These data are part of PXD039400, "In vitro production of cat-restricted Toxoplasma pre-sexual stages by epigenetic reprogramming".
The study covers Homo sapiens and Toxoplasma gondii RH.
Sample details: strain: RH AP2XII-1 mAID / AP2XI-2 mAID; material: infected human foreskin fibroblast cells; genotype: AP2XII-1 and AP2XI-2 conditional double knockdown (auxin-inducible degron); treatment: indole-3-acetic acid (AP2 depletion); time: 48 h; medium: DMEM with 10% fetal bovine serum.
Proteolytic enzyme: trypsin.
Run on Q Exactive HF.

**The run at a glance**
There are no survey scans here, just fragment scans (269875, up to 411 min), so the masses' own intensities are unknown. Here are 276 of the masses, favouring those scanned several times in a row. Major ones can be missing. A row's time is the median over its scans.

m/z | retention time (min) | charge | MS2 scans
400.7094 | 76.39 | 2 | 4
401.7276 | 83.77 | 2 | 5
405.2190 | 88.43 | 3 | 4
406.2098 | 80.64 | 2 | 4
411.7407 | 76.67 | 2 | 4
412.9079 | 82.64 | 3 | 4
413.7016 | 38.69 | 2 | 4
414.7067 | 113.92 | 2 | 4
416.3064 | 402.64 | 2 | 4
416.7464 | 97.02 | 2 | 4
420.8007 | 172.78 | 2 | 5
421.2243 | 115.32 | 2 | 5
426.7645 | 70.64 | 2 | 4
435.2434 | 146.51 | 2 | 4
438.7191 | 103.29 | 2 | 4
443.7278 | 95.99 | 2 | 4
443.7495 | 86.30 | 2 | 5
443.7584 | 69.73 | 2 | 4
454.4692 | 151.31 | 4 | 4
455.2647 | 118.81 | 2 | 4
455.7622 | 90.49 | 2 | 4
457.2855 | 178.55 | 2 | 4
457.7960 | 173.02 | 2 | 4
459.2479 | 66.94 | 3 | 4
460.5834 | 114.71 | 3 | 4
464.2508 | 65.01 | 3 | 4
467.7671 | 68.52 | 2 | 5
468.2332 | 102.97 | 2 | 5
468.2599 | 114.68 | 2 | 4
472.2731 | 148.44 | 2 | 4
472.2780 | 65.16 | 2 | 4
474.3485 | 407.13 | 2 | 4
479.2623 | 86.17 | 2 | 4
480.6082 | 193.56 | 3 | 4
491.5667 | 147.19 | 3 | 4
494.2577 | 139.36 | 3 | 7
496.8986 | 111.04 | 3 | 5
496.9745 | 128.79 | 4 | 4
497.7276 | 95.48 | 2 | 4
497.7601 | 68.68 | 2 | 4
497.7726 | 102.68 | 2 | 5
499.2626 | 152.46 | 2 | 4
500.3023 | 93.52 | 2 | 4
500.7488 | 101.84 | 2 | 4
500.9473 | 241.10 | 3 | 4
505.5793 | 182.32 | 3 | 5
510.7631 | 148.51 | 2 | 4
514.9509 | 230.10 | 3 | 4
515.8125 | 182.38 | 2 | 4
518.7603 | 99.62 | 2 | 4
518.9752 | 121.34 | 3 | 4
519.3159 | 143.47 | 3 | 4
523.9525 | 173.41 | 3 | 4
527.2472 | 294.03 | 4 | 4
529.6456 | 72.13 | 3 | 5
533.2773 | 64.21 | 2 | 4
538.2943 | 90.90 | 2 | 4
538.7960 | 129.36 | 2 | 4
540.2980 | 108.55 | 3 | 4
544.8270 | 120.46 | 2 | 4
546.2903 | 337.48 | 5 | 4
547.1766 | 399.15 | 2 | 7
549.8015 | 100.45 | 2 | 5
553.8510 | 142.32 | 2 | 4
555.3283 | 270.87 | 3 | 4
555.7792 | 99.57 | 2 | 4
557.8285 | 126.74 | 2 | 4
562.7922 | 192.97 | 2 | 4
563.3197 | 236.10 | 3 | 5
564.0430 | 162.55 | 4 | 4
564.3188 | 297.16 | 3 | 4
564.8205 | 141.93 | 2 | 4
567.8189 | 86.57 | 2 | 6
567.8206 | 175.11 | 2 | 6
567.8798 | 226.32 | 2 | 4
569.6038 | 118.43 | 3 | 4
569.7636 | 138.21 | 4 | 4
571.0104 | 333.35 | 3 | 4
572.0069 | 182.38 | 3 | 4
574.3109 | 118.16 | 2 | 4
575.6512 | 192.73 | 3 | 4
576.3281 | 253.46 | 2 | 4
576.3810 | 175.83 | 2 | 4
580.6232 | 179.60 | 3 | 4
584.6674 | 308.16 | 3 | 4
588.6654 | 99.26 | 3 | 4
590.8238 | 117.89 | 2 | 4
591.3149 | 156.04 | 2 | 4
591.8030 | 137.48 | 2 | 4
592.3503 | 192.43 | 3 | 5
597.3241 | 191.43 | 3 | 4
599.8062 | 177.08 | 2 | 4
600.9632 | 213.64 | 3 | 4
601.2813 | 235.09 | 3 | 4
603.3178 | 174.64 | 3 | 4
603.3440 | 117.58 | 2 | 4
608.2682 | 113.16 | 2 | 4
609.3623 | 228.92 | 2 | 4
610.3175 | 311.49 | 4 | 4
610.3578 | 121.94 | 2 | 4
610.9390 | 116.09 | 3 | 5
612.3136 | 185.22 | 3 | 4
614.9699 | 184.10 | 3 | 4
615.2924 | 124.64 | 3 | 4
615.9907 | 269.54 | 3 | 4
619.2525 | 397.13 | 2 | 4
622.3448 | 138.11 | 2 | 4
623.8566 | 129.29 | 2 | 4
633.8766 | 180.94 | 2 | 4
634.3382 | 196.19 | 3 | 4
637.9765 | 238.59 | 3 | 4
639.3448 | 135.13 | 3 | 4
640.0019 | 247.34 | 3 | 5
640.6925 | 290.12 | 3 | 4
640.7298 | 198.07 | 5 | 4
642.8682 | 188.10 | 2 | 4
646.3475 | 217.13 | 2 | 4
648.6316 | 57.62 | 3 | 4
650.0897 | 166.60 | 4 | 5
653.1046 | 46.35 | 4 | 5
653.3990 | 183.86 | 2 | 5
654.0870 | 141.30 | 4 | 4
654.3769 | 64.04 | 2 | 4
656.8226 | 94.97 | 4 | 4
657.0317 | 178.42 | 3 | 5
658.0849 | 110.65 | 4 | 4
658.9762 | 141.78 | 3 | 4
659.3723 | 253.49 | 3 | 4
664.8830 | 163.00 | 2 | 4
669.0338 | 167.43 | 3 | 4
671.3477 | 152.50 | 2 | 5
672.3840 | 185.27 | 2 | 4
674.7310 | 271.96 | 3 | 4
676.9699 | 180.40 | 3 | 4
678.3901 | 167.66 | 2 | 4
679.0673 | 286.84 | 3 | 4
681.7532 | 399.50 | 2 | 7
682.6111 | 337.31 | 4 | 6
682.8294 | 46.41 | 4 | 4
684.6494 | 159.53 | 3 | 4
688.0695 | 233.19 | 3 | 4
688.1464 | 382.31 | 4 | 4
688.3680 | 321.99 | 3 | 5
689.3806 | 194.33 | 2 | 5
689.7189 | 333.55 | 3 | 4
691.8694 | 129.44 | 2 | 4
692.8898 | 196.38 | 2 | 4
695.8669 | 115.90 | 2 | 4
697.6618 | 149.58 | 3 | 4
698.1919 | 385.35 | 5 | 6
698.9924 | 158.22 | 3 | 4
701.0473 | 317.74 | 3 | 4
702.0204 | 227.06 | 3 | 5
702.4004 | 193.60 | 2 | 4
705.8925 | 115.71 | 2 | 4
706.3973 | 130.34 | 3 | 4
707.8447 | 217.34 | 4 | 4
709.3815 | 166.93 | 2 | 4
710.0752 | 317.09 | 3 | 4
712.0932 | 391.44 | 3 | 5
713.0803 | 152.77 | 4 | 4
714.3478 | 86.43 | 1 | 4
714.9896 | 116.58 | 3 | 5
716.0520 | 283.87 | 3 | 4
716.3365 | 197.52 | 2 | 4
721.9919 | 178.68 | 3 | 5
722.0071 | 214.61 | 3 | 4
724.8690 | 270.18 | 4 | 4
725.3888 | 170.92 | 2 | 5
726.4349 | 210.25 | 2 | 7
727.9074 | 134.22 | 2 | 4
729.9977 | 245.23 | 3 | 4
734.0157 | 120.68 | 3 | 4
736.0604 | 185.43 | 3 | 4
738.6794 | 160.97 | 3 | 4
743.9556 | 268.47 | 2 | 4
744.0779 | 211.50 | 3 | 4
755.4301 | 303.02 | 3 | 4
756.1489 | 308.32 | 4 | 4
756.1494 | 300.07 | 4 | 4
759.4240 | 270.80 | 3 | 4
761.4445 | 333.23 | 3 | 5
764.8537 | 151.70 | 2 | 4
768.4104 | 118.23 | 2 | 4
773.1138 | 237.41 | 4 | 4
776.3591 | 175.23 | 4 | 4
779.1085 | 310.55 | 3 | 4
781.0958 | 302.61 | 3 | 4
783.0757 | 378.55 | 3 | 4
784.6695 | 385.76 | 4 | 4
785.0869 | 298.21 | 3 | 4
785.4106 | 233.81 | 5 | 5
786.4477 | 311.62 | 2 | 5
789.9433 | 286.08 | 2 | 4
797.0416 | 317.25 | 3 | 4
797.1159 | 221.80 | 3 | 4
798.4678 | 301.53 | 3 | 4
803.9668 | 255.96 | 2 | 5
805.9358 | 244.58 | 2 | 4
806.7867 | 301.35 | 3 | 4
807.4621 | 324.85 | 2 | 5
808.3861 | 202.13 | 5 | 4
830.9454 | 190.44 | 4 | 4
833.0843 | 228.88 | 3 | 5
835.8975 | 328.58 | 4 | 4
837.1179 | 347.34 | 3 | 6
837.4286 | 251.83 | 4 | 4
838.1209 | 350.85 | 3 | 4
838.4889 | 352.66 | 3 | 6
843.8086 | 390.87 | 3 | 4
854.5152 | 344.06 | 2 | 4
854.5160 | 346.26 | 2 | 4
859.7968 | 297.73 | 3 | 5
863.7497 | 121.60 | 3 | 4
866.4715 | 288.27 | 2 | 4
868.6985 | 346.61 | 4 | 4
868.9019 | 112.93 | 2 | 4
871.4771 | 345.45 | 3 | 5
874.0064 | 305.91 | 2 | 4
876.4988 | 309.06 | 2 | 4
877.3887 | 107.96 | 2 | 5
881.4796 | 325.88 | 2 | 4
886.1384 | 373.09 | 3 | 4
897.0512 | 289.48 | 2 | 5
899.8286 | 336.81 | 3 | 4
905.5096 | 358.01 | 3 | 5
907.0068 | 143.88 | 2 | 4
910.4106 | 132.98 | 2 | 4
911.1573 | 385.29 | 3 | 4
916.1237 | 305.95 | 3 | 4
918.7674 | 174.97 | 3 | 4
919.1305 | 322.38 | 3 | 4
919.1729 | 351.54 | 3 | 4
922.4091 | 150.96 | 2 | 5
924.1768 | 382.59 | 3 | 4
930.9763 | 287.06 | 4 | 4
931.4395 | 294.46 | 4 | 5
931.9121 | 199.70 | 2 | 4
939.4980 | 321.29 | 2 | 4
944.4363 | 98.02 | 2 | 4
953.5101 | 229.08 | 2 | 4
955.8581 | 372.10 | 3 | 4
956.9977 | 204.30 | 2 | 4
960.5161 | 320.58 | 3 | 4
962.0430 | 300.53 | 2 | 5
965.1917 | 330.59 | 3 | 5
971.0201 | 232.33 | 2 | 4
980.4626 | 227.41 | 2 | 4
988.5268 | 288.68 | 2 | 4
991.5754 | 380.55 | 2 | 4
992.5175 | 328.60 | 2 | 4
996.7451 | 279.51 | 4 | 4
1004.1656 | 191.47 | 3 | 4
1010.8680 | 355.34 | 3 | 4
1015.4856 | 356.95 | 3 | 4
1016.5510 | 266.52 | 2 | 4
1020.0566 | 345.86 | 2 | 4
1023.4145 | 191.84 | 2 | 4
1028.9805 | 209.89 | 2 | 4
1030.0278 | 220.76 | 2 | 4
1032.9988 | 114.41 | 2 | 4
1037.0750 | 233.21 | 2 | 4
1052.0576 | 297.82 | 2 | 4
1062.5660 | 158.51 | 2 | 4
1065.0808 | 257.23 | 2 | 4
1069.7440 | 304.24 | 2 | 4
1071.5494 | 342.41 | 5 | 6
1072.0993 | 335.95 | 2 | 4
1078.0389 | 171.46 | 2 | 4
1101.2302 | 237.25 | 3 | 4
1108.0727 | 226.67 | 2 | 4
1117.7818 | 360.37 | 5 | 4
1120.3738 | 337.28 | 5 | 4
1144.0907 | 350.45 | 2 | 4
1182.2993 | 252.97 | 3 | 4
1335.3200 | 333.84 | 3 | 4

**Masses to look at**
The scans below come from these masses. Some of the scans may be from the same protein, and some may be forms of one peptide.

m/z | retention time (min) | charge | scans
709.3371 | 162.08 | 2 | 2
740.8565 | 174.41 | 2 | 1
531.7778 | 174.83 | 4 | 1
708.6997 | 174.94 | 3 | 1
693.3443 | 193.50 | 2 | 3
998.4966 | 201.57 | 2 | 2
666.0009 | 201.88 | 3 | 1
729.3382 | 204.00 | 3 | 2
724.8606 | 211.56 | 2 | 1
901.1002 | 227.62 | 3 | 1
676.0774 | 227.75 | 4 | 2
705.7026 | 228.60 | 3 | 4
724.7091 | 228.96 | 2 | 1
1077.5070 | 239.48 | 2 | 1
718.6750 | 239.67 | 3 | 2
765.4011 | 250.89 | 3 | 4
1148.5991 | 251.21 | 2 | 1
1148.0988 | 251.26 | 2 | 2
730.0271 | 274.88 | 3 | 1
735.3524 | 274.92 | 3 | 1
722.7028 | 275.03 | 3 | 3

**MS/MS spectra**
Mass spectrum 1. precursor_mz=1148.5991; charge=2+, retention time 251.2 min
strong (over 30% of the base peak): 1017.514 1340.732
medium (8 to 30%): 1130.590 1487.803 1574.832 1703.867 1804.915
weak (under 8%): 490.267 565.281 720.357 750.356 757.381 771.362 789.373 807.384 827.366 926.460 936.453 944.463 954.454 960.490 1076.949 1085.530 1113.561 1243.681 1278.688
Fragment ions: b4 at 490.267 | y4 at 565.281 | b6 at 720.357 | y6 at 750.356 | b7-H2O at 789.373 | b7 at 807.384 | a8 at 926.460 | b8-H2O at 936.453 | b8 at 954.454 | y8 at 960.490 | y9 at 1017.514 | y10-NH3 at 1113.561 | y10 at 1130.590 | y11 at 1243.681 | y12 at 1340.732 | y13 at 1487.803 | y14 at 1574.832 | y15 at 1703.867 | y16 at 1804.915
Call: KFVDTESFPLLGPINAENFR via the M+2 peak
Confidence: confident, 99%
Source protein: Protein disulfide-isomerase (BN1205_009420, A0A0F7UU04, Toxoplasma gondii)

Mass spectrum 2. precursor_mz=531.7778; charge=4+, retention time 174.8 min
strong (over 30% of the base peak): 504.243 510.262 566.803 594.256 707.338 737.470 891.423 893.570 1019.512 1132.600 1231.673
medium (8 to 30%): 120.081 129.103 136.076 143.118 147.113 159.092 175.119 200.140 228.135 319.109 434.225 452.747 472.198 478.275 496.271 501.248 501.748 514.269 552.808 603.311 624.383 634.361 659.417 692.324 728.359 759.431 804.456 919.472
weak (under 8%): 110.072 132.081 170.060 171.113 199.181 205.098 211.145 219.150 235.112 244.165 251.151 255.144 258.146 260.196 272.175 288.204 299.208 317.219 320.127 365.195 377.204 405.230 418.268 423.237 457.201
Fragment ions: y1-H2O at 129.103 | Y immonium at 136.076 | y1 at 147.113 | W immonium at 159.092 | y2-H2O at 258.146 | internal C[+57.0215]GT at 319.109 | y3 at 377.204 | y4 at 434.225 | b7 2+ at 452.747 | b8-NH3 2+ at 501.748 | b8 2+ at 510.262 | internal DLVW at 514.269 | b9 2+ at 566.803 | y5 at 594.256 | y6 at 707.338 | b8 at 1019.512 | b9 at 1132.600 | b10 at 1231.673
Call: KYIDRDLDLVWLC[+57.0215]GTEK
Confidence: confident, 99%
Source protein: Protein disulfide-isomerase (BN1205_009420, A0A0F7UU04, Toxoplasma gondii)

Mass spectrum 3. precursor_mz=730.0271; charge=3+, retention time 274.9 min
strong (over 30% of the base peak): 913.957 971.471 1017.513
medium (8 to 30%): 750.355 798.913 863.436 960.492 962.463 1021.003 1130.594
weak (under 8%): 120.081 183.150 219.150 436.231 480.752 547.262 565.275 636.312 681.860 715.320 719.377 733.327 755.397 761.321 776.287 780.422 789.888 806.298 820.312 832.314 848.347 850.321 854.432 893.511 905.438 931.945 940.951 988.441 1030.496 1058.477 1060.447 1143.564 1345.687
Fragment ions: none made
Call: no peptide assigned

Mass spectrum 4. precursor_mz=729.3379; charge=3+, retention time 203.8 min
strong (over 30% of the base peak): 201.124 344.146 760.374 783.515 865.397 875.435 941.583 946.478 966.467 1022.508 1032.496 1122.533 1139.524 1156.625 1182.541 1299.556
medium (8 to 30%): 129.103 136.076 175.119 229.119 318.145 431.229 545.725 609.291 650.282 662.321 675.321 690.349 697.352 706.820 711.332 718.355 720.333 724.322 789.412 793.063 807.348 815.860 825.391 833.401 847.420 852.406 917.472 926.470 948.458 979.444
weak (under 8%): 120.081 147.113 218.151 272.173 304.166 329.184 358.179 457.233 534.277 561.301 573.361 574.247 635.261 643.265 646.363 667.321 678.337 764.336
Fragment ions: F immonium at 120.081 | y1-H2O at 129.103 | y1 at 147.113 | a2 at 201.124 | y2 at 218.151 | b2 at 229.119 | y3-H2O at 329.184 | b3 at 344.146 | internal LVW[+31.9898] at 431.229 | b4 at 457.233 | y5 at 609.291 | y11 2+ at 650.282 | y12 2+ at 706.820 | y6 at 724.322 | y13-NH3 2+ at 807.348 | y13 2+ at 815.860 | y7 at 852.406 | y14 2+ at 865.397 | y16 2+ at 979.444 | y10 at 1139.524 | y11 at 1299.556
Call: DLDLVW[+31.9898]LC[+57.0215]GTEKDFDEAK
Confidence: probable, 90%
Source protein: Protein disulfide-isomerase (BN1205_009420, A0A0F7UU04, Toxoplasma gondii)

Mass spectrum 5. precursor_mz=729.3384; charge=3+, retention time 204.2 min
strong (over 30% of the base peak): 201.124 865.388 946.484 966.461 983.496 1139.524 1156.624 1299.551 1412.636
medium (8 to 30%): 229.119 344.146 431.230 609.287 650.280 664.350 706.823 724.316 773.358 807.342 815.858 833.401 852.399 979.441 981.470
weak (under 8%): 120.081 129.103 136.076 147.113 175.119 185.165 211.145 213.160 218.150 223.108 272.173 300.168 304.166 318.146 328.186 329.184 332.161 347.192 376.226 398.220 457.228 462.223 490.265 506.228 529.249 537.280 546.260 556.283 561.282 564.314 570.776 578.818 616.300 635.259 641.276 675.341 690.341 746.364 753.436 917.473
The same precursor as scan 4 and at about the same time. The peaks in common include that scan's y6, y10, y11, y11 2+, y12 2+, y13 2+, y14 2+ and y16 2+.
Fragment ions: F immonium at 120.081 | y1-H2O at 129.103 | y1 at 147.113 | internal LV-CO at 185.165 | a2 at 201.124 | internal LV at 213.160 | y2 at 218.150 | b2 at 229.119 | internal W[+31.9898]L-CO at 304.166 | internal VW[+31.9898] at 318.146 | internal DLV at 328.186 | y3-H2O at 329.184 | internal W[+31.9898]L at 332.161 | b3 at 344.146 | y3 at 347.192 | internal LVW[+31.9898] at 431.230 | b4 at 457.228 | y4 at 462.223 | internal KDFD at 506.228 | internal DLVW[+31.9898] at 546.260 | y5 at 609.287 | y11-H2O 2+ at 641.276 | y11 2+ at 650.280 | y12 2+ at 706.823 | y6 at 724.316 | y13-NH3 2+ at 807.342 | y13 2+ at 815.858 | y14 2+ at 865.388 | y16 2+ at 979.441 | y10 at 1139.524 | y11 at 1299.551 | y12 at 1412.636
Call: DLDLVW[+31.9898]LC[+57.0215]GTEKDFDEAK
Confidence: probable, 90%
Source protein: Protein disulfide-isomerase (BN1205_009420, A0A0F7UU04, Toxoplasma gondii)

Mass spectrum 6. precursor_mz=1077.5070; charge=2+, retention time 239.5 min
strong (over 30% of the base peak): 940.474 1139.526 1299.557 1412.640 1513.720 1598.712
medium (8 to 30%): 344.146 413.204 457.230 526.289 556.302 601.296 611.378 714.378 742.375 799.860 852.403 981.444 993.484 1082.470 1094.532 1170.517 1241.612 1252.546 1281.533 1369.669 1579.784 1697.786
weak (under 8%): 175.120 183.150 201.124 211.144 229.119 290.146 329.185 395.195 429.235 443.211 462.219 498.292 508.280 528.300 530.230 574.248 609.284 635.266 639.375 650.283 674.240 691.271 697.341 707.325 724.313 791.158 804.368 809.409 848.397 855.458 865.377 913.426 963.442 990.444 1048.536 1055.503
Against scan 4, this peptide measures about 31.99 Da lighter. The peaks in common include that scan's b3, b4, y5, y6, y7, y10, y11 and y11 2+. Moved by the same mass, divided by the ion's charge: that scan's y13 2+ to 799.860, y16 2+ to 963.442.
Fragment ions: a2 at 201.124 | b2 at 229.119 | y3-H2O at 329.185 | b3 at 344.146 | a4 at 429.235 | b4 at 457.230 | y4 at 462.219 | a5 at 528.300 | b5 at 556.302 | y5 at 609.284 | y11 2+ at 650.283 | y6 at 724.313 | b6 at 742.375 | y13 2+ at 799.860 | y7 at 852.403 | b7 at 855.458 | y16 2+ at 963.442 | y8 at 981.444 | y10 at 1139.526 | y11-H2O at 1281.533 | y11 at 1299.557 | y12 at 1412.640 | y13 at 1598.712 | y14 at 1697.786
Call: DLDLVWLC[+57.0215]GTEKDFDEAK
Confidence: confident, 99%
Source protein: Protein disulfide-isomerase (BN1205_009420, A0A0F7UU04, Toxoplasma gondii)
Likely interfering peptide: IPLSDIPFVDDPEIPVDDR, charge 2, m/z 1076.55; its peaks: y1 at 175.120 | b2 at 211.144 | y2 at 290.146 | b5 at 526.289 | y5 at 601.296 | y6 at 714.378 | y8 at 940.474 | y9 at 1055.503 | y13 at 1513.720

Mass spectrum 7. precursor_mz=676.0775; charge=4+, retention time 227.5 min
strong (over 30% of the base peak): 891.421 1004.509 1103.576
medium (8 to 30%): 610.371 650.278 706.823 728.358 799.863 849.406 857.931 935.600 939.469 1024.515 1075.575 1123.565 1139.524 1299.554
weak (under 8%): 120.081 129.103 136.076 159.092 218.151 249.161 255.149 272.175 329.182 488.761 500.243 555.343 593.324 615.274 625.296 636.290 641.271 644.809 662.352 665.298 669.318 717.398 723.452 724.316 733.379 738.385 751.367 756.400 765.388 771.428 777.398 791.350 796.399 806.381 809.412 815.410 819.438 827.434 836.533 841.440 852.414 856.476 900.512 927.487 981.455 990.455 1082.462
Compared with scan 6, the neutral mass is about 547.28 Da heavier. The peaks in common include that scan's y6, y7, y8, y10, y11, y11 2+ and y13 2+. Shifted by that mass: that scan's b3 to 891.421 (b7 here), b4 to 1004.509 (b8 here), b5 to 1103.576 (b9 here).
Fragment ions: F immonium at 120.081 | y1-H2O at 129.103 | Y immonium at 136.076 | W immonium at 159.092 | y2 at 218.151 | a2 at 249.161 | y3-H2O at 329.182 | y11-H2O 2+ at 641.271 | y11 2+ at 650.278 | y12 2+ at 706.823 | y6 at 724.316 | y13-NH3 2+ at 791.350 | y13 2+ at 799.863 | y14 2+ at 849.406 | y7 at 852.414 | b7 at 891.421 | y8 at 981.455 | b8 at 1004.509 | a9 at 1075.575 | b9 at 1103.576 | y10 at 1139.524 | y11 at 1299.554
Call: YIDRDLDLVWLC[+57.0215]GTEKDFDEAK
Confidence: probable, 90%
Source protein: Protein disulfide-isomerase (BN1205_009420, A0A0F7UU04, Toxoplasma gondii)

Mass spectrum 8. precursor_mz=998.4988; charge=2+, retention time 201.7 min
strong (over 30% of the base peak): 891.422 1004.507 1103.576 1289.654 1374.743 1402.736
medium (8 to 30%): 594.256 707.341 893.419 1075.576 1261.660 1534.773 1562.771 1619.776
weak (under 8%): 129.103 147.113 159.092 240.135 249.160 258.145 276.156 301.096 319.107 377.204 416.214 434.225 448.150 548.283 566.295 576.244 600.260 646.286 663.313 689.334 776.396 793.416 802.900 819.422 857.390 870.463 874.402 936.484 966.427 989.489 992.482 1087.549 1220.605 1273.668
Against scan 2, this peptide measures about 128.10 Da lighter. The peaks in common include that scan's y1, y3, y4, y5 and y6. Moved by the same mass: scan 2's b8 to 891.422 (b7 here), b9 to 1004.507 (b8 here), b10 to 1103.576 (b9 here).
Fragment ions: y1-H2O at 129.103 | y1 at 147.113 | W immonium at 159.092 | a2 at 249.160 | y2-H2O at 258.145 | y2 at 276.156 | internal C[+57.0215]GT-H2O at 301.096 | internal C[+57.0215]GT at 319.107 | y3 at 377.204 | y4-H2O at 416.214 | y4 at 434.225 | internal C[+57.0215]GTE at 448.150 | b4 at 548.283 | y5-H2O at 576.244 | y5 at 594.256 | b5-NH3 at 646.286 | b5 at 663.313 | y6-H2O at 689.334 | y6 at 707.341 | b6 at 776.396 | b7-NH3 at 874.402 | b7 at 891.422 | y7 at 893.419 | precursor-H2O 2+ at 989.489 | y8 at 992.482 | b8 at 1004.507 | a9 at 1075.576 | b9 at 1103.576 | y10 at 1220.605 | a10 at 1261.660 | b10 at 1289.654 | a11 at 1374.743 | b11 at 1402.736 | a12 at 1534.773 | b12 at 1562.771
Call: YIDRDLDLVWLC[+57.0215]GTEK
Confidence: confident, 99%
Source protein: Protein disulfide-isomerase (BN1205_009420, A0A0F7UU04, Toxoplasma gondii)

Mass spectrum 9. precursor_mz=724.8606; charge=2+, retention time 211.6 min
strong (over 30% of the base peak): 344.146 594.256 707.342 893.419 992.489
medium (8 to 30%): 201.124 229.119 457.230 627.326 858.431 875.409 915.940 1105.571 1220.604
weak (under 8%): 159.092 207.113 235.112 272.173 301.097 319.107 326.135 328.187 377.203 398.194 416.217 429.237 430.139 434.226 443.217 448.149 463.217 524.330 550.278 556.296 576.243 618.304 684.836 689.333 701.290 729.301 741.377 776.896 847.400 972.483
Against scan 8, this peptide measures about 547.28 Da lighter. Shared peaks include scan 8's y3, y4, y5, y6, y7, y8 and y10. Shifted by that mass: scan 8's b6 to 229.119 (b2 here), b7 to 344.146 (b3 here), b8 to 457.230 (b4 here), b9 to 556.296 (b5 here).
Fragment ions: W immonium at 159.092 | a2 at 201.124 | b2 at 229.119 | internal C[+57.0215]GT-H2O at 301.097 | internal C[+57.0215]GT at 319.107 | b3-H2O at 326.135 | internal DLV at 328.187 | b3 at 344.146 | y3 at 377.203 | y4-H2O at 416.217 | a4 at 429.237 | y4 at 434.226 | internal C[+57.0215]GTE at 448.149 | b4 at 457.230 | b5 at 556.296 | y5-H2O at 576.243 | y5 at 594.256 | y6-H2O at 689.333 | y6 at 707.342 | y7-H2O at 875.409 | y7 at 893.419 | y8 at 992.489 | y9 at 1105.571 | y10 at 1220.604
Call: DLDLVWLC[+57.0215]GTEK
Confidence: confident, 99%
Source protein: Protein disulfide-isomerase (BN1205_009420, A0A0F7UU04, Toxoplasma gondii)

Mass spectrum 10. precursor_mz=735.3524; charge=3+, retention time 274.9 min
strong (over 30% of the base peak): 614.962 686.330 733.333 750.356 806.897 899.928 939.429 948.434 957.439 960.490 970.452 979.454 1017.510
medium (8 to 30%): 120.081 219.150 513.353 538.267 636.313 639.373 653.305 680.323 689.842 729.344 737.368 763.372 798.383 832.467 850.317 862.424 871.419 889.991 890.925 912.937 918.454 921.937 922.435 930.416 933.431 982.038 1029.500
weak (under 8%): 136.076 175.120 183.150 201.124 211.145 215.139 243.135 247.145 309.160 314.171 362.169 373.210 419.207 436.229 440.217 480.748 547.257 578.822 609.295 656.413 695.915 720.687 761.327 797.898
Fragment ions: none made
Call: unknown

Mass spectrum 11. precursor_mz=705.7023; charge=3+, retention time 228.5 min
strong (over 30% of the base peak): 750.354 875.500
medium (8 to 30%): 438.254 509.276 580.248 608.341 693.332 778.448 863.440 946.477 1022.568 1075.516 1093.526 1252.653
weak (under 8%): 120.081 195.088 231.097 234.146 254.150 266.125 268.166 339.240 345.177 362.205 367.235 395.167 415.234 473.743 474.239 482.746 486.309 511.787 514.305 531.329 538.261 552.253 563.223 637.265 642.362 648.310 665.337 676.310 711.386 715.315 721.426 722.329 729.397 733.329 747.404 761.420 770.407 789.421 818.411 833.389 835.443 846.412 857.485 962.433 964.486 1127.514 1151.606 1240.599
Fragment ions: F immonium at 120.081 | b2 at 195.088 | internal TE at 231.097 | y2 at 234.146 | b3 at 266.125 | internal PGL at 268.166 | y3-NH3 at 345.177 | y3 at 362.205 | internal PGLV at 367.235 | b4 at 395.167 | internal FPGL at 415.234 | y8 2+ at 438.254 | b10-H2O 2+ at 473.743 | b10 2+ at 482.746 | y4 at 509.276 | y9 2+ at 511.787 | internal PGLVF at 514.305 | b11-H2O 2+ at 538.261 | a6 at 552.253 | b6-NH3 at 563.223 | b6 at 580.248 | y5 at 608.341 | internal PGLVFQ at 642.362 | a7 at 665.337 | b7-NH3 at 676.310 | b7 at 693.332 | y6 at 721.426 | b8-NH3 at 733.329 | b8 at 750.354 | y7-NH3 at 761.420 | y7 at 778.448 | a9 at 835.443 | b9-NH3 at 846.412 | y8-H2O at 857.485 | b9 at 863.440 | y8 at 875.500 | b10-H2O at 946.477 | b10 at 964.486 | y9 at 1022.568 | b11-H2O at 1075.516 | b11 at 1093.526 | y10 at 1151.606 | b12 at 1240.599 | y11 at 1252.653
Call: GHAENALGITEFPGLVFQSK
Confidence: confident, 99%
Source protein: Protein disulfide-isomerase (BN1205_009420, A0A0F7UU04, Toxoplasma gondii)

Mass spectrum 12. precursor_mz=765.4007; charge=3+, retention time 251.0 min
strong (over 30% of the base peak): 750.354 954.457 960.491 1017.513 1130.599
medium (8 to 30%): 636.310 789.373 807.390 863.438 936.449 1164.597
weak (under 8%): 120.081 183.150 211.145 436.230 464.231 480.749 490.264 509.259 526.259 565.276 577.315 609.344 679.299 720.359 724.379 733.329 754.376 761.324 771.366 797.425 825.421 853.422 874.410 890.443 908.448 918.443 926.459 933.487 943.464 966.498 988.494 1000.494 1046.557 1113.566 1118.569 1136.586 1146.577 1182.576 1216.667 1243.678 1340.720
Fragment ions: F immonium at 120.081 | internal PL-CO at 183.150 | internal PL at 211.145 | y3 at 436.230 | y8 2+ at 480.749 | b4 at 490.264 | y9 2+ at 509.259 | b9 2+ at 526.259 | y4 at 565.276 | y5 at 636.310 | b6 at 720.359 | y6-NH3 at 733.329 | y6 at 750.354 | b7-H2O at 789.373 | b7 at 807.390 | y7 at 863.438 | a8 at 926.459 | b8-H2O at 936.449 | y8-NH3 at 943.464 | b8 at 954.457 | y8 at 960.491 | y9-NH3 at 1000.494 | y9 at 1017.513 | y10-NH3 at 1113.566 | y10 at 1130.599 | b10-H2O at 1146.577 | b10 at 1164.597 | y11 at 1243.678 | y12 at 1340.720
Call: KFVDTESFPLLGPINAENFR
Confidence: confident, 99%
Source protein: Protein disulfide-isomerase (BN1205_009420, A0A0F7UU04, Toxoplasma gondii)

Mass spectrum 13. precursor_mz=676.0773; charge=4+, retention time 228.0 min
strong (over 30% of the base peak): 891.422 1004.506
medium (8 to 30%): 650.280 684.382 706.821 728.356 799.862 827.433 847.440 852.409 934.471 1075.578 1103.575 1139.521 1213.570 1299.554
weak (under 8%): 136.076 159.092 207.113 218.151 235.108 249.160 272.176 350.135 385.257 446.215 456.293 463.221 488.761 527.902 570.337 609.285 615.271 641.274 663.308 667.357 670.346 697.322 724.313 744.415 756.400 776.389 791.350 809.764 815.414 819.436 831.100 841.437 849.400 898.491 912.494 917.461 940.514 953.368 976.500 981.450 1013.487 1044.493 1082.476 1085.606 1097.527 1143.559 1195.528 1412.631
The same precursor as scan 7. Shared peaks include that scan's y7, y8, y10, y11, y11 2+, y12 2+, y13 2+ and y14 2+.
Fragment ions: Y immonium at 136.076 | W immonium at 159.092 | y2 at 218.151 | a2 at 249.160 | b7 2+ at 446.215 | y5 at 609.285 | y11-H2O 2+ at 641.274 | y11 2+ at 650.280 | b5 at 663.308 | y12 2+ at 706.821 | y6 at 724.313 | b6 at 776.389 | y13-NH3 2+ at 791.350 | y13 2+ at 799.862 | y14 2+ at 849.400 | y7 at 852.409 | b7 at 891.422 | y8 at 981.450 | b8 at 1004.506 | a9 at 1075.578 | b9 at 1103.575 | y10 at 1139.521 | y11 at 1299.554 | y12 at 1412.631
Call: YIDRDLDLVWLC[+57.0215]GTEKDFDEAK
Confidence: confident, 99%
Source protein: Protein disulfide-isomerase (BN1205_009420, A0A0F7UU04, Toxoplasma gondii)
Likely interfering peptide: SFIDYAIDYSYNNAPLR, charge 3, m/z 674.66; its peaks: b2 at 235.108 | y3 at 385.257 | y4 at 456.293 | b4 at 463.221 | y5 at 570.337 | y6 at 684.382 | b6 at 697.322 | y7 at 847.440 | y8 at 934.471

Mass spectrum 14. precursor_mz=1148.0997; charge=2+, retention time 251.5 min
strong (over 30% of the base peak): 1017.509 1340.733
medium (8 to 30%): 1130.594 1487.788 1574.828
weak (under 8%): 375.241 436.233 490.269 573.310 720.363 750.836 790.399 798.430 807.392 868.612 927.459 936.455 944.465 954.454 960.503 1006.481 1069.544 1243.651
Fragment ions: b3 at 375.241 | y3 at 436.233 | b4 at 490.269 | b5-H2O at 573.310 | b6 at 720.363 | b7 at 807.392 | b8-H2O at 936.455 | b8 at 954.454 | y8 at 960.503 | y9 at 1017.509 | y10 at 1130.594 | y12 at 1340.733 | y13 at 1487.788 | y14 at 1574.828
Call: KFVDTESFPLLGPINAENFR via the M+1 peak
Confidence: probable, 90%
Source protein: Protein disulfide-isomerase (BN1205_009420, A0A0F7UU04, Toxoplasma gondii)

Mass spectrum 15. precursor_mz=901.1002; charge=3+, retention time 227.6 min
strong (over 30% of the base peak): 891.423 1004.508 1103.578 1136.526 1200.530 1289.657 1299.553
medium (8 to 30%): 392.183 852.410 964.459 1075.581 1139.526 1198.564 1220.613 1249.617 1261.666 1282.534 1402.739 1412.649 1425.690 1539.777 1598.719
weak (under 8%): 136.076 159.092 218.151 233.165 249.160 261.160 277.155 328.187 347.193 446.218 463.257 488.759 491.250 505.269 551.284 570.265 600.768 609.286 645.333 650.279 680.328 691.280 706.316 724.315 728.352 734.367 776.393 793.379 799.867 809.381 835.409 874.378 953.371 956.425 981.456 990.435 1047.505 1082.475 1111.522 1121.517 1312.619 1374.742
The same neutral mass as scan 13, at another charge and at about the same time. Shared peaks include that scan's y6, y7, y8, y10, y11, y11 2+, y12 and y13 2+.
Fragment ions: Y immonium at 136.076 | W immonium at 159.092 | y2 at 218.151 | a2 at 249.160 | b2 at 277.155 | internal DLV at 328.187 | y3 at 347.193 | b3 at 392.183 | b7 2+ at 446.218 | y10 2+ at 570.265 | y5 at 609.286 | b10 2+ at 645.333 | y11 2+ at 650.279 | y6 at 724.315 | b6 at 776.393 | y13 2+ at 799.867 | y7 at 852.410 | b7 at 891.423 | y8 at 981.456 | b8 at 1004.508 | a9 at 1075.581 | b9 at 1103.578 | y10-H2O at 1121.517 | y10 at 1139.526 | a10 at 1261.666 | y11-NH3 at 1282.534 | b10 at 1289.657 | y11 at 1299.553 | a11 at 1374.742 | b11 at 1402.739 | y12 at 1412.649 | y13 at 1598.719
Call: YIDRDLDLVWLC[+57.0215]GTEKDFDEAK
Confidence: confident, 99%
Source protein: Protein disulfide-isomerase (BN1205_009420, A0A0F7UU04, Toxoplasma gondii)
Likely interfering peptide: LFIGGLSFETTEESLR, charge 2, m/z 899.97; its peaks: b2 at 261.160 | y6 at 734.367 | y8 at 964.459 | y9 at 1111.522 | y10 at 1198.564 | y13 at 1425.690

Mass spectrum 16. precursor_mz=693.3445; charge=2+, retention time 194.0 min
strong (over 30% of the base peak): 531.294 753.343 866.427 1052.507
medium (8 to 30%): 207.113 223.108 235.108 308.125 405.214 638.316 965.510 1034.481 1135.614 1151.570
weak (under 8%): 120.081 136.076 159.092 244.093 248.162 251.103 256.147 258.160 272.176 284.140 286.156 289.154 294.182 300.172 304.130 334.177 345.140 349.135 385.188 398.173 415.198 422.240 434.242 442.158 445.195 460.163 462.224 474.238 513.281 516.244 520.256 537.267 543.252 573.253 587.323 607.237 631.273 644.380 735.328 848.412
Fragment ions: F immonium at 120.081 | W immonium at 159.092 | a2 at 207.113 | b2 at 235.108 | internal DQ at 244.093 | internal VW-CO at 258.160 | internal WL-CO at 272.176 | internal VW at 286.156 | y2 at 294.182 | internal WL at 300.172 | b3 at 334.177 | internal TDQ at 345.140 | y3-NH3 at 405.214 | internal WLD at 415.198 | y3 at 422.240 | internal LDTD at 445.195 | internal WLDT at 516.244 | b4 at 520.256 | y4 at 537.267 | y5 at 638.316 | y6-H2O at 735.328 | y6 at 753.343 | y7-H2O at 848.412 | y7 at 866.427 | y8 at 1052.507 | y9 at 1151.570
Call: SFVWLDTDQFK
Confidence: confident, 99%
Source protein: Protein disulfide-isomerase (BN1205_009420, A0A0F7UU04, Toxoplasma gondii)

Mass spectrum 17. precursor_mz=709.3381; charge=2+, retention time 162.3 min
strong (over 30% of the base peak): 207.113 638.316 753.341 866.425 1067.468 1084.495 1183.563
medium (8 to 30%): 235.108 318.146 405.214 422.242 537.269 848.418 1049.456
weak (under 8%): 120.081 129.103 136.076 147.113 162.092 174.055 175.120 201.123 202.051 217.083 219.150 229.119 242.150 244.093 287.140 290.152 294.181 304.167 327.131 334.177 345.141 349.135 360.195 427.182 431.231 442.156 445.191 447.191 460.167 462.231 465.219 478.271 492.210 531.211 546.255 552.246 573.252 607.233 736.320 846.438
Relative to scan 16, this peptide measures about 31.99 Da heavier. Shared peaks include that scan's b2, b3, y2, y3, y4, y5, y6 and y7. Moved by the same mass: that scan's b4 to 552.246, y8 to 1084.495, y9 to 1183.563.
Fragment ions: F immonium at 120.081 | y1-H2O at 129.103 | y1 at 147.113 | internal LD-CO at 201.123 | a2 at 207.113 | internal DT at 217.083 | internal LD at 229.119 | b2 at 235.108 | internal DQ at 244.093 | internal VW[+31.9898]-CO at 290.152 | y2 at 294.181 | internal VW[+31.9898] at 318.146 | internal TDQ-H2O at 327.131 | b3 at 334.177 | internal TDQ at 345.141 | y3-NH3 at 405.214 | y3 at 422.242 | internal VW[+31.9898]L at 431.231 | internal LDTD at 445.191 | internal W[+31.9898]LD at 447.191 | internal DTDQ at 460.167 | internal TDQF at 492.210 | y4 at 537.269 | internal VW[+31.9898]LD at 546.255 | b4 at 552.246 | y5 at 638.316 | y6-NH3 at 736.320 | y6 at 753.341 | y7-H2O at 848.418 | y7 at 866.425 | y8-NH3 at 1067.468 | y8 at 1084.495 | y9 at 1183.563
Call: SFVW[+31.9898]LDTDQFK
Confidence: probable, 90%
Source protein: Protein disulfide-isomerase (BN1205_009420, A0A0F7UU04, Toxoplasma gondii)

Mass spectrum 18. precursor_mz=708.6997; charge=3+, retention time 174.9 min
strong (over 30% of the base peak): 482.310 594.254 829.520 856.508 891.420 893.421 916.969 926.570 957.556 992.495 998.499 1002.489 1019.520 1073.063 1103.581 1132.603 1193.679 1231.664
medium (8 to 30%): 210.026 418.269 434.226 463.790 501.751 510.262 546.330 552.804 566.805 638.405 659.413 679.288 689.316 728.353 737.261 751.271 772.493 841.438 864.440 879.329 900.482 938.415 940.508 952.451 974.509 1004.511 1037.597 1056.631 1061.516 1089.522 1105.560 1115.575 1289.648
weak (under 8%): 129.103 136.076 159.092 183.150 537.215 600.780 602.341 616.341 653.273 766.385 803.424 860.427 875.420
Same neutral mass as scan 2, at another charge and at about the same time. Recurring here: scan 2's b8, b8 2+, b9, b9 2+, b10, y4 and y5.
Fragment ions: y1-H2O at 129.103 | Y immonium at 136.076 | W immonium at 159.092 | y4 at 434.226 | b8-NH3 2+ at 501.751 | b8 2+ at 510.262 | b9 2+ at 566.805 | y5 at 594.254 | b10 2+ at 616.341 | y14 2+ at 860.427 | y7-H2O at 875.420 | y7 at 893.421 | y15 2+ at 916.969 | y8 at 992.495 | y16 2+ at 998.499 | b8-NH3 at 1002.489 | b8 at 1019.520 | y9 at 1105.560 | b9-NH3 at 1115.575 | b9 at 1132.603 | b10 at 1231.664
Call: KYIDRDLDLVWLC[+57.0215]GTEK
Confidence: confident, 99%
Source protein: Protein disulfide-isomerase (BN1205_009420, A0A0F7UU04, Toxoplasma gondii)

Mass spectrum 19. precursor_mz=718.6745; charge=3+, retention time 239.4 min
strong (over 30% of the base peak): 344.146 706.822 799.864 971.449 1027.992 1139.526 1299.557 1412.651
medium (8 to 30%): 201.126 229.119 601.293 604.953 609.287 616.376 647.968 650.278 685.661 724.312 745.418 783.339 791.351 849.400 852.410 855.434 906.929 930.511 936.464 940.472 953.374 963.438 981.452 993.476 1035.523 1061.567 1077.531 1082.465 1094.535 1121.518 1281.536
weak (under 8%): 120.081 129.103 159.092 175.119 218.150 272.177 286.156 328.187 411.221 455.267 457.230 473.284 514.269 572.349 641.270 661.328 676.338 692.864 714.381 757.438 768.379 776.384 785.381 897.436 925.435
Same neutral mass as scan 6, at another charge and at about the same time. Recurring here: scan 6's y6, y7, y8, y10, y11, y11 2+, y12 and y13 2+.
Fragment ions: F immonium at 120.081 | y1-H2O at 129.103 | W immonium at 159.092 | a2 at 201.126 | y2 at 218.150 | b2 at 229.119 | internal VW at 286.156 | internal DLV at 328.187 | b3 at 344.146 | b4 at 457.230 | internal DLVW at 514.269 | y5 at 609.287 | y11-H2O 2+ at 641.270 | y11 2+ at 650.278 | y12 2+ at 706.822 | y6 at 724.312 | y13-NH3 2+ at 791.351 | y13 2+ at 799.864 | y14 2+ at 849.400 | y7 at 852.410 | y15-NH3 2+ at 897.436 | y8 at 981.452 | y10-H2O at 1121.518 | y10 at 1139.526 | y11-H2O at 1281.536 | y11 at 1299.557 | y12 at 1412.651
Call: DLDLVWLC[+57.0215]GTEKDFDEAK
Confidence: confident, 99%
Source protein: Protein disulfide-isomerase (BN1205_009420, A0A0F7UU04, Toxoplasma gondii)

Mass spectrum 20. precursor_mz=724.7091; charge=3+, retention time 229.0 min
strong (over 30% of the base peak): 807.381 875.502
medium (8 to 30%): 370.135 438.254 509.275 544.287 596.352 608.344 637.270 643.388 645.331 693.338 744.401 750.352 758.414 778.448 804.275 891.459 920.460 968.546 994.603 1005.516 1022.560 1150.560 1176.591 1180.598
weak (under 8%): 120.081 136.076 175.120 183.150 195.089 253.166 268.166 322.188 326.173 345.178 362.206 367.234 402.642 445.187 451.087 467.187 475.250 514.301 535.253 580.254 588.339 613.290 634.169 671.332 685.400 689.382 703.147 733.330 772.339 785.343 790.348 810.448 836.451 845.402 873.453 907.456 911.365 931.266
Fragment ions: F immonium at 120.081 | internal PGL at 268.166 | y3-NH3 at 345.178 | y3 at 362.206 | internal PGLV at 367.234 | y8 2+ at 438.254 | y4 at 509.275 | internal PGLVF at 514.301 | y5 at 608.344 | b6 at 637.270 | b7-NH3 at 733.330 | b7 at 750.352 | y7 at 778.448 | b8-NH3 at 790.348 | b8 at 807.381 | y8 at 875.502 | b9 at 920.460 | y9 at 1022.560 | b11 at 1150.560
Call: GH[+57.0215]AENALGITEFPGLVFQSK
Confidence: unlikely, 35%
Other candidates: GHAE[+57.0215]NALGITEFPGLVFQSK (unlikely, 35%); none of these (unlikely, 30%)
These differ only in where the modification sits.
Source protein: Protein disulfide-isomerase (BN1205_009420, A0A0F7UU04, Toxoplasma gondii), if the peptide is right

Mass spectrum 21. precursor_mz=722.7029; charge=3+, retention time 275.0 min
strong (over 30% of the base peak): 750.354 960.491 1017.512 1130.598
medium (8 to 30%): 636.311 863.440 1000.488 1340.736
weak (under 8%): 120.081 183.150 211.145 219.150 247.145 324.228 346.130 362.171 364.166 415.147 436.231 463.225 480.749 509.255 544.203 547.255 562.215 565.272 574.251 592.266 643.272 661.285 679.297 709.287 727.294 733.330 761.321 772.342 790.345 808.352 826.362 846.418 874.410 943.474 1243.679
Against scan 12, this peptide measures about 128.09 Da lighter. Recurring here: that scan's y7, y8, y8 2+, y9, y9 2+, y10, y11 and y12. Shifted by that mass: scan 12's b4 to 362.171 (b3 here), b6 to 592.266 (b5 here), b7 to 679.297 (b6 here), b8 to 826.362 (b7 here).
Fragment ions: F immonium at 120.081 | internal PL-CO at 183.150 | internal PL at 211.145 | a2 at 219.150 | b2 at 247.145 | internal PLL at 324.228 | b3 at 362.171 | y3 at 436.231 | y8 2+ at 480.749 | y9 2+ at 509.255 | y4 at 565.272 | b5-H2O at 574.251 | b5 at 592.266 | y5 at 636.311 | b6-H2O at 661.285 | b6 at 679.297 | y6-NH3 at 733.330 | y6 at 750.354 | b7-H2O at 808.352 | b7 at 826.362 | y7-NH3 at 846.418 | y7 at 863.440 | y8-NH3 at 943.474 | y8 at 960.491 | y9-NH3 at 1000.488 | y9 at 1017.512 | y10 at 1130.598 | y11 at 1243.679 | y12 at 1340.736
Call: FVDTESFPLLGPINAENFR
Confidence: confident, 99%
Source protein: Protein disulfide-isomerase (BN1205_009420, A0A0F7UU04, Toxoplasma gondii)

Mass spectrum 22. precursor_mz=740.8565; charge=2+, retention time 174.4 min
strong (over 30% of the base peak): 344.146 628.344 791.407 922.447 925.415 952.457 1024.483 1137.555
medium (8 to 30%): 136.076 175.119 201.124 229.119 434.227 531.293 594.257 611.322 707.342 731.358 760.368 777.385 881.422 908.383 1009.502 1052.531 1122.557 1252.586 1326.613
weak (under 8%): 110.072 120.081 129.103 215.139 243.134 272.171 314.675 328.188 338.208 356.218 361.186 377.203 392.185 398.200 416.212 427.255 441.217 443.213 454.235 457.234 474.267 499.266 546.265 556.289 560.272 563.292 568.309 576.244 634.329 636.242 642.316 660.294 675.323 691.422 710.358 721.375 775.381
Relative to scan 9, this peptide measures about 31.99 Da heavier. Shared peaks include that scan's b2, b3, b4, b5, y3, y4, y5 and y6. Moved by the same mass: scan 9's y7 to 925.415, y8 to 1024.483, y9 to 1137.555, y10 to 1252.586.
Fragment ions: y1-H2O at 129.103 | a2 at 201.124 | b2 at 229.119 | internal DLV at 328.188 | b3 at 344.146 | y3 at 377.203 | y4-H2O at 416.212 | y4 at 434.227 | b4 at 457.234 | b5 at 556.289 | y9-H2O 2+ at 560.272 | y5-H2O at 576.244 | y5 at 594.257 | y6 at 707.342 | y7-NH3 at 908.383 | y7 at 925.415 | y8 at 1024.483 | y9 at 1137.555 | y10 at 1252.586
Call: DLDLVW[+31.9898]LC[+57.0215]GTEK
Confidence: probable, 90%
Source protein: Protein disulfide-isomerase (BN1205_009420, A0A0F7UU04, Toxoplasma gondii)

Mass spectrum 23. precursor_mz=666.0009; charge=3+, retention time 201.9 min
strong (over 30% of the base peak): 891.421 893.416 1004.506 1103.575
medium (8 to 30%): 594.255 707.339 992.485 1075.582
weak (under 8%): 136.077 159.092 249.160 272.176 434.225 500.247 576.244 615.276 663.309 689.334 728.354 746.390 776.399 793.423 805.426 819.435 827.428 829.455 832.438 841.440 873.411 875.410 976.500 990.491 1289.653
Same neutral mass as scan 8, in a different charge state and at about the same time. The peaks in common include that scan's b8, b9, b10, y4, y5, y6, y7 and y8.
Fragment ions: Y immonium at 136.077 | W immonium at 159.092 | a2 at 249.160 | y4 at 434.225 | internal IDRD at 500.247 | y5-H2O at 576.244 | y5 at 594.255 | b5 at 663.309 | y6-H2O at 689.334 | y6 at 707.339 | b6 at 776.399 | b7-H2O at 873.411 | y7-H2O at 875.410 | b7 at 891.421 | y7 at 893.416 | y8 at 992.485 | b8 at 1004.506 | a9 at 1075.582 | b9 at 1103.575 | b10 at 1289.653
Call: YIDRDLDLVWLC[+57.0215]GTEK
Confidence: confident, 99%
Source protein: Protein disulfide-isomerase (BN1205_009420, A0A0F7UU04, Toxoplasma gondii)

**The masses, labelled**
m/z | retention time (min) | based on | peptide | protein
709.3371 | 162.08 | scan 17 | SFVW[+31.9898]LDTDQFK | Protein disulfide-isomerase (A0A0F7UU04)
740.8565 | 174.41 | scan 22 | DLDLVW[+31.9898]LC[+57.0215]GTEK | Protein disulfide-isomerase (A0A0F7UU04)
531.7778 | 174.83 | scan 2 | KYIDRDLDLVWLC[+57.0215]GTEK | Protein disulfide-isomerase (A0A0F7UU04)
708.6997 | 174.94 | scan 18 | KYIDRDLDLVWLC[+57.0215]GTEK | Protein disulfide-isomerase (A0A0F7UU04)
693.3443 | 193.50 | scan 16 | SFVWLDTDQFK | Protein disulfide-isomerase (A0A0F7UU04)
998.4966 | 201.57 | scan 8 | YIDRDLDLVWLC[+57.0215]GTEK | Protein disulfide-isomerase (A0A0F7UU04)
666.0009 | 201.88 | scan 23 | YIDRDLDLVWLC[+57.0215]GTEK | Protein disulfide-isomerase (A0A0F7UU04)
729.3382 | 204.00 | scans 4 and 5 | DLDLVW[+31.9898]LC[+57.0215]GTEKDFDEAK | Protein disulfide-isomerase (A0A0F7UU04)
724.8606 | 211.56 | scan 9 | DLDLVWLC[+57.0215]GTEK | Protein disulfide-isomerase (A0A0F7UU04)
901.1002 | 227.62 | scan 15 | YIDRDLDLVWLC[+57.0215]GTEKDFDEAK | Protein disulfide-isomerase (A0A0F7UU04)
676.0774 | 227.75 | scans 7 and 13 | YIDRDLDLVWLC[+57.0215]GTEKDFDEAK | Protein disulfide-isomerase (A0A0F7UU04)
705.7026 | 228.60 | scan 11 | GHAENALGITEFPGLVFQSK | Protein disulfide-isomerase (A0A0F7UU04)
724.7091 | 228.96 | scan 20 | GH[+57.0215]AENALGITEFPGLVFQSK (only a guess) | Protein disulfide-isomerase (A0A0F7UU04), if the peptide is right
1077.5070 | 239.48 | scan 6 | DLDLVWLC[+57.0215]GTEKDFDEAK | Protein disulfide-isomerase (A0A0F7UU04)
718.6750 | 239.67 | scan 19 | DLDLVWLC[+57.0215]GTEKDFDEAK | Protein disulfide-isomerase (A0A0F7UU04)
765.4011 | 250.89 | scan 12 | KFVDTESFPLLGPINAENFR | Protein disulfide-isomerase (A0A0F7UU04)
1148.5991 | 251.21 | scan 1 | KFVDTESFPLLGPINAENFR via the M+2 peak | Protein disulfide-isomerase (A0A0F7UU04)
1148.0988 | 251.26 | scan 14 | KFVDTESFPLLGPINAENFR via the M+1 peak | Protein disulfide-isomerase (A0A0F7UU04)
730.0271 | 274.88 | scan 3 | unlabelled | -
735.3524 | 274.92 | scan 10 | unlabelled | -
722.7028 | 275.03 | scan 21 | FVDTESFPLLGPINAENFR | Protein disulfide-isomerase (A0A0F7UU04)

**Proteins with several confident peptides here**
- Scans 1, 2, 4, 5, 6, 7, 8, 9, 11, 12, 13, 14, 15, 16, 17, 18, 19, 21, 22 and 23: 9 peptides of Protein disulfide-isomerase (BN1205_009420, A0A0F7UU04, Toxoplasma gondii). These scans cover residues 217-259 and 274-304 of its 471 residues. Scan 20 may belong here too.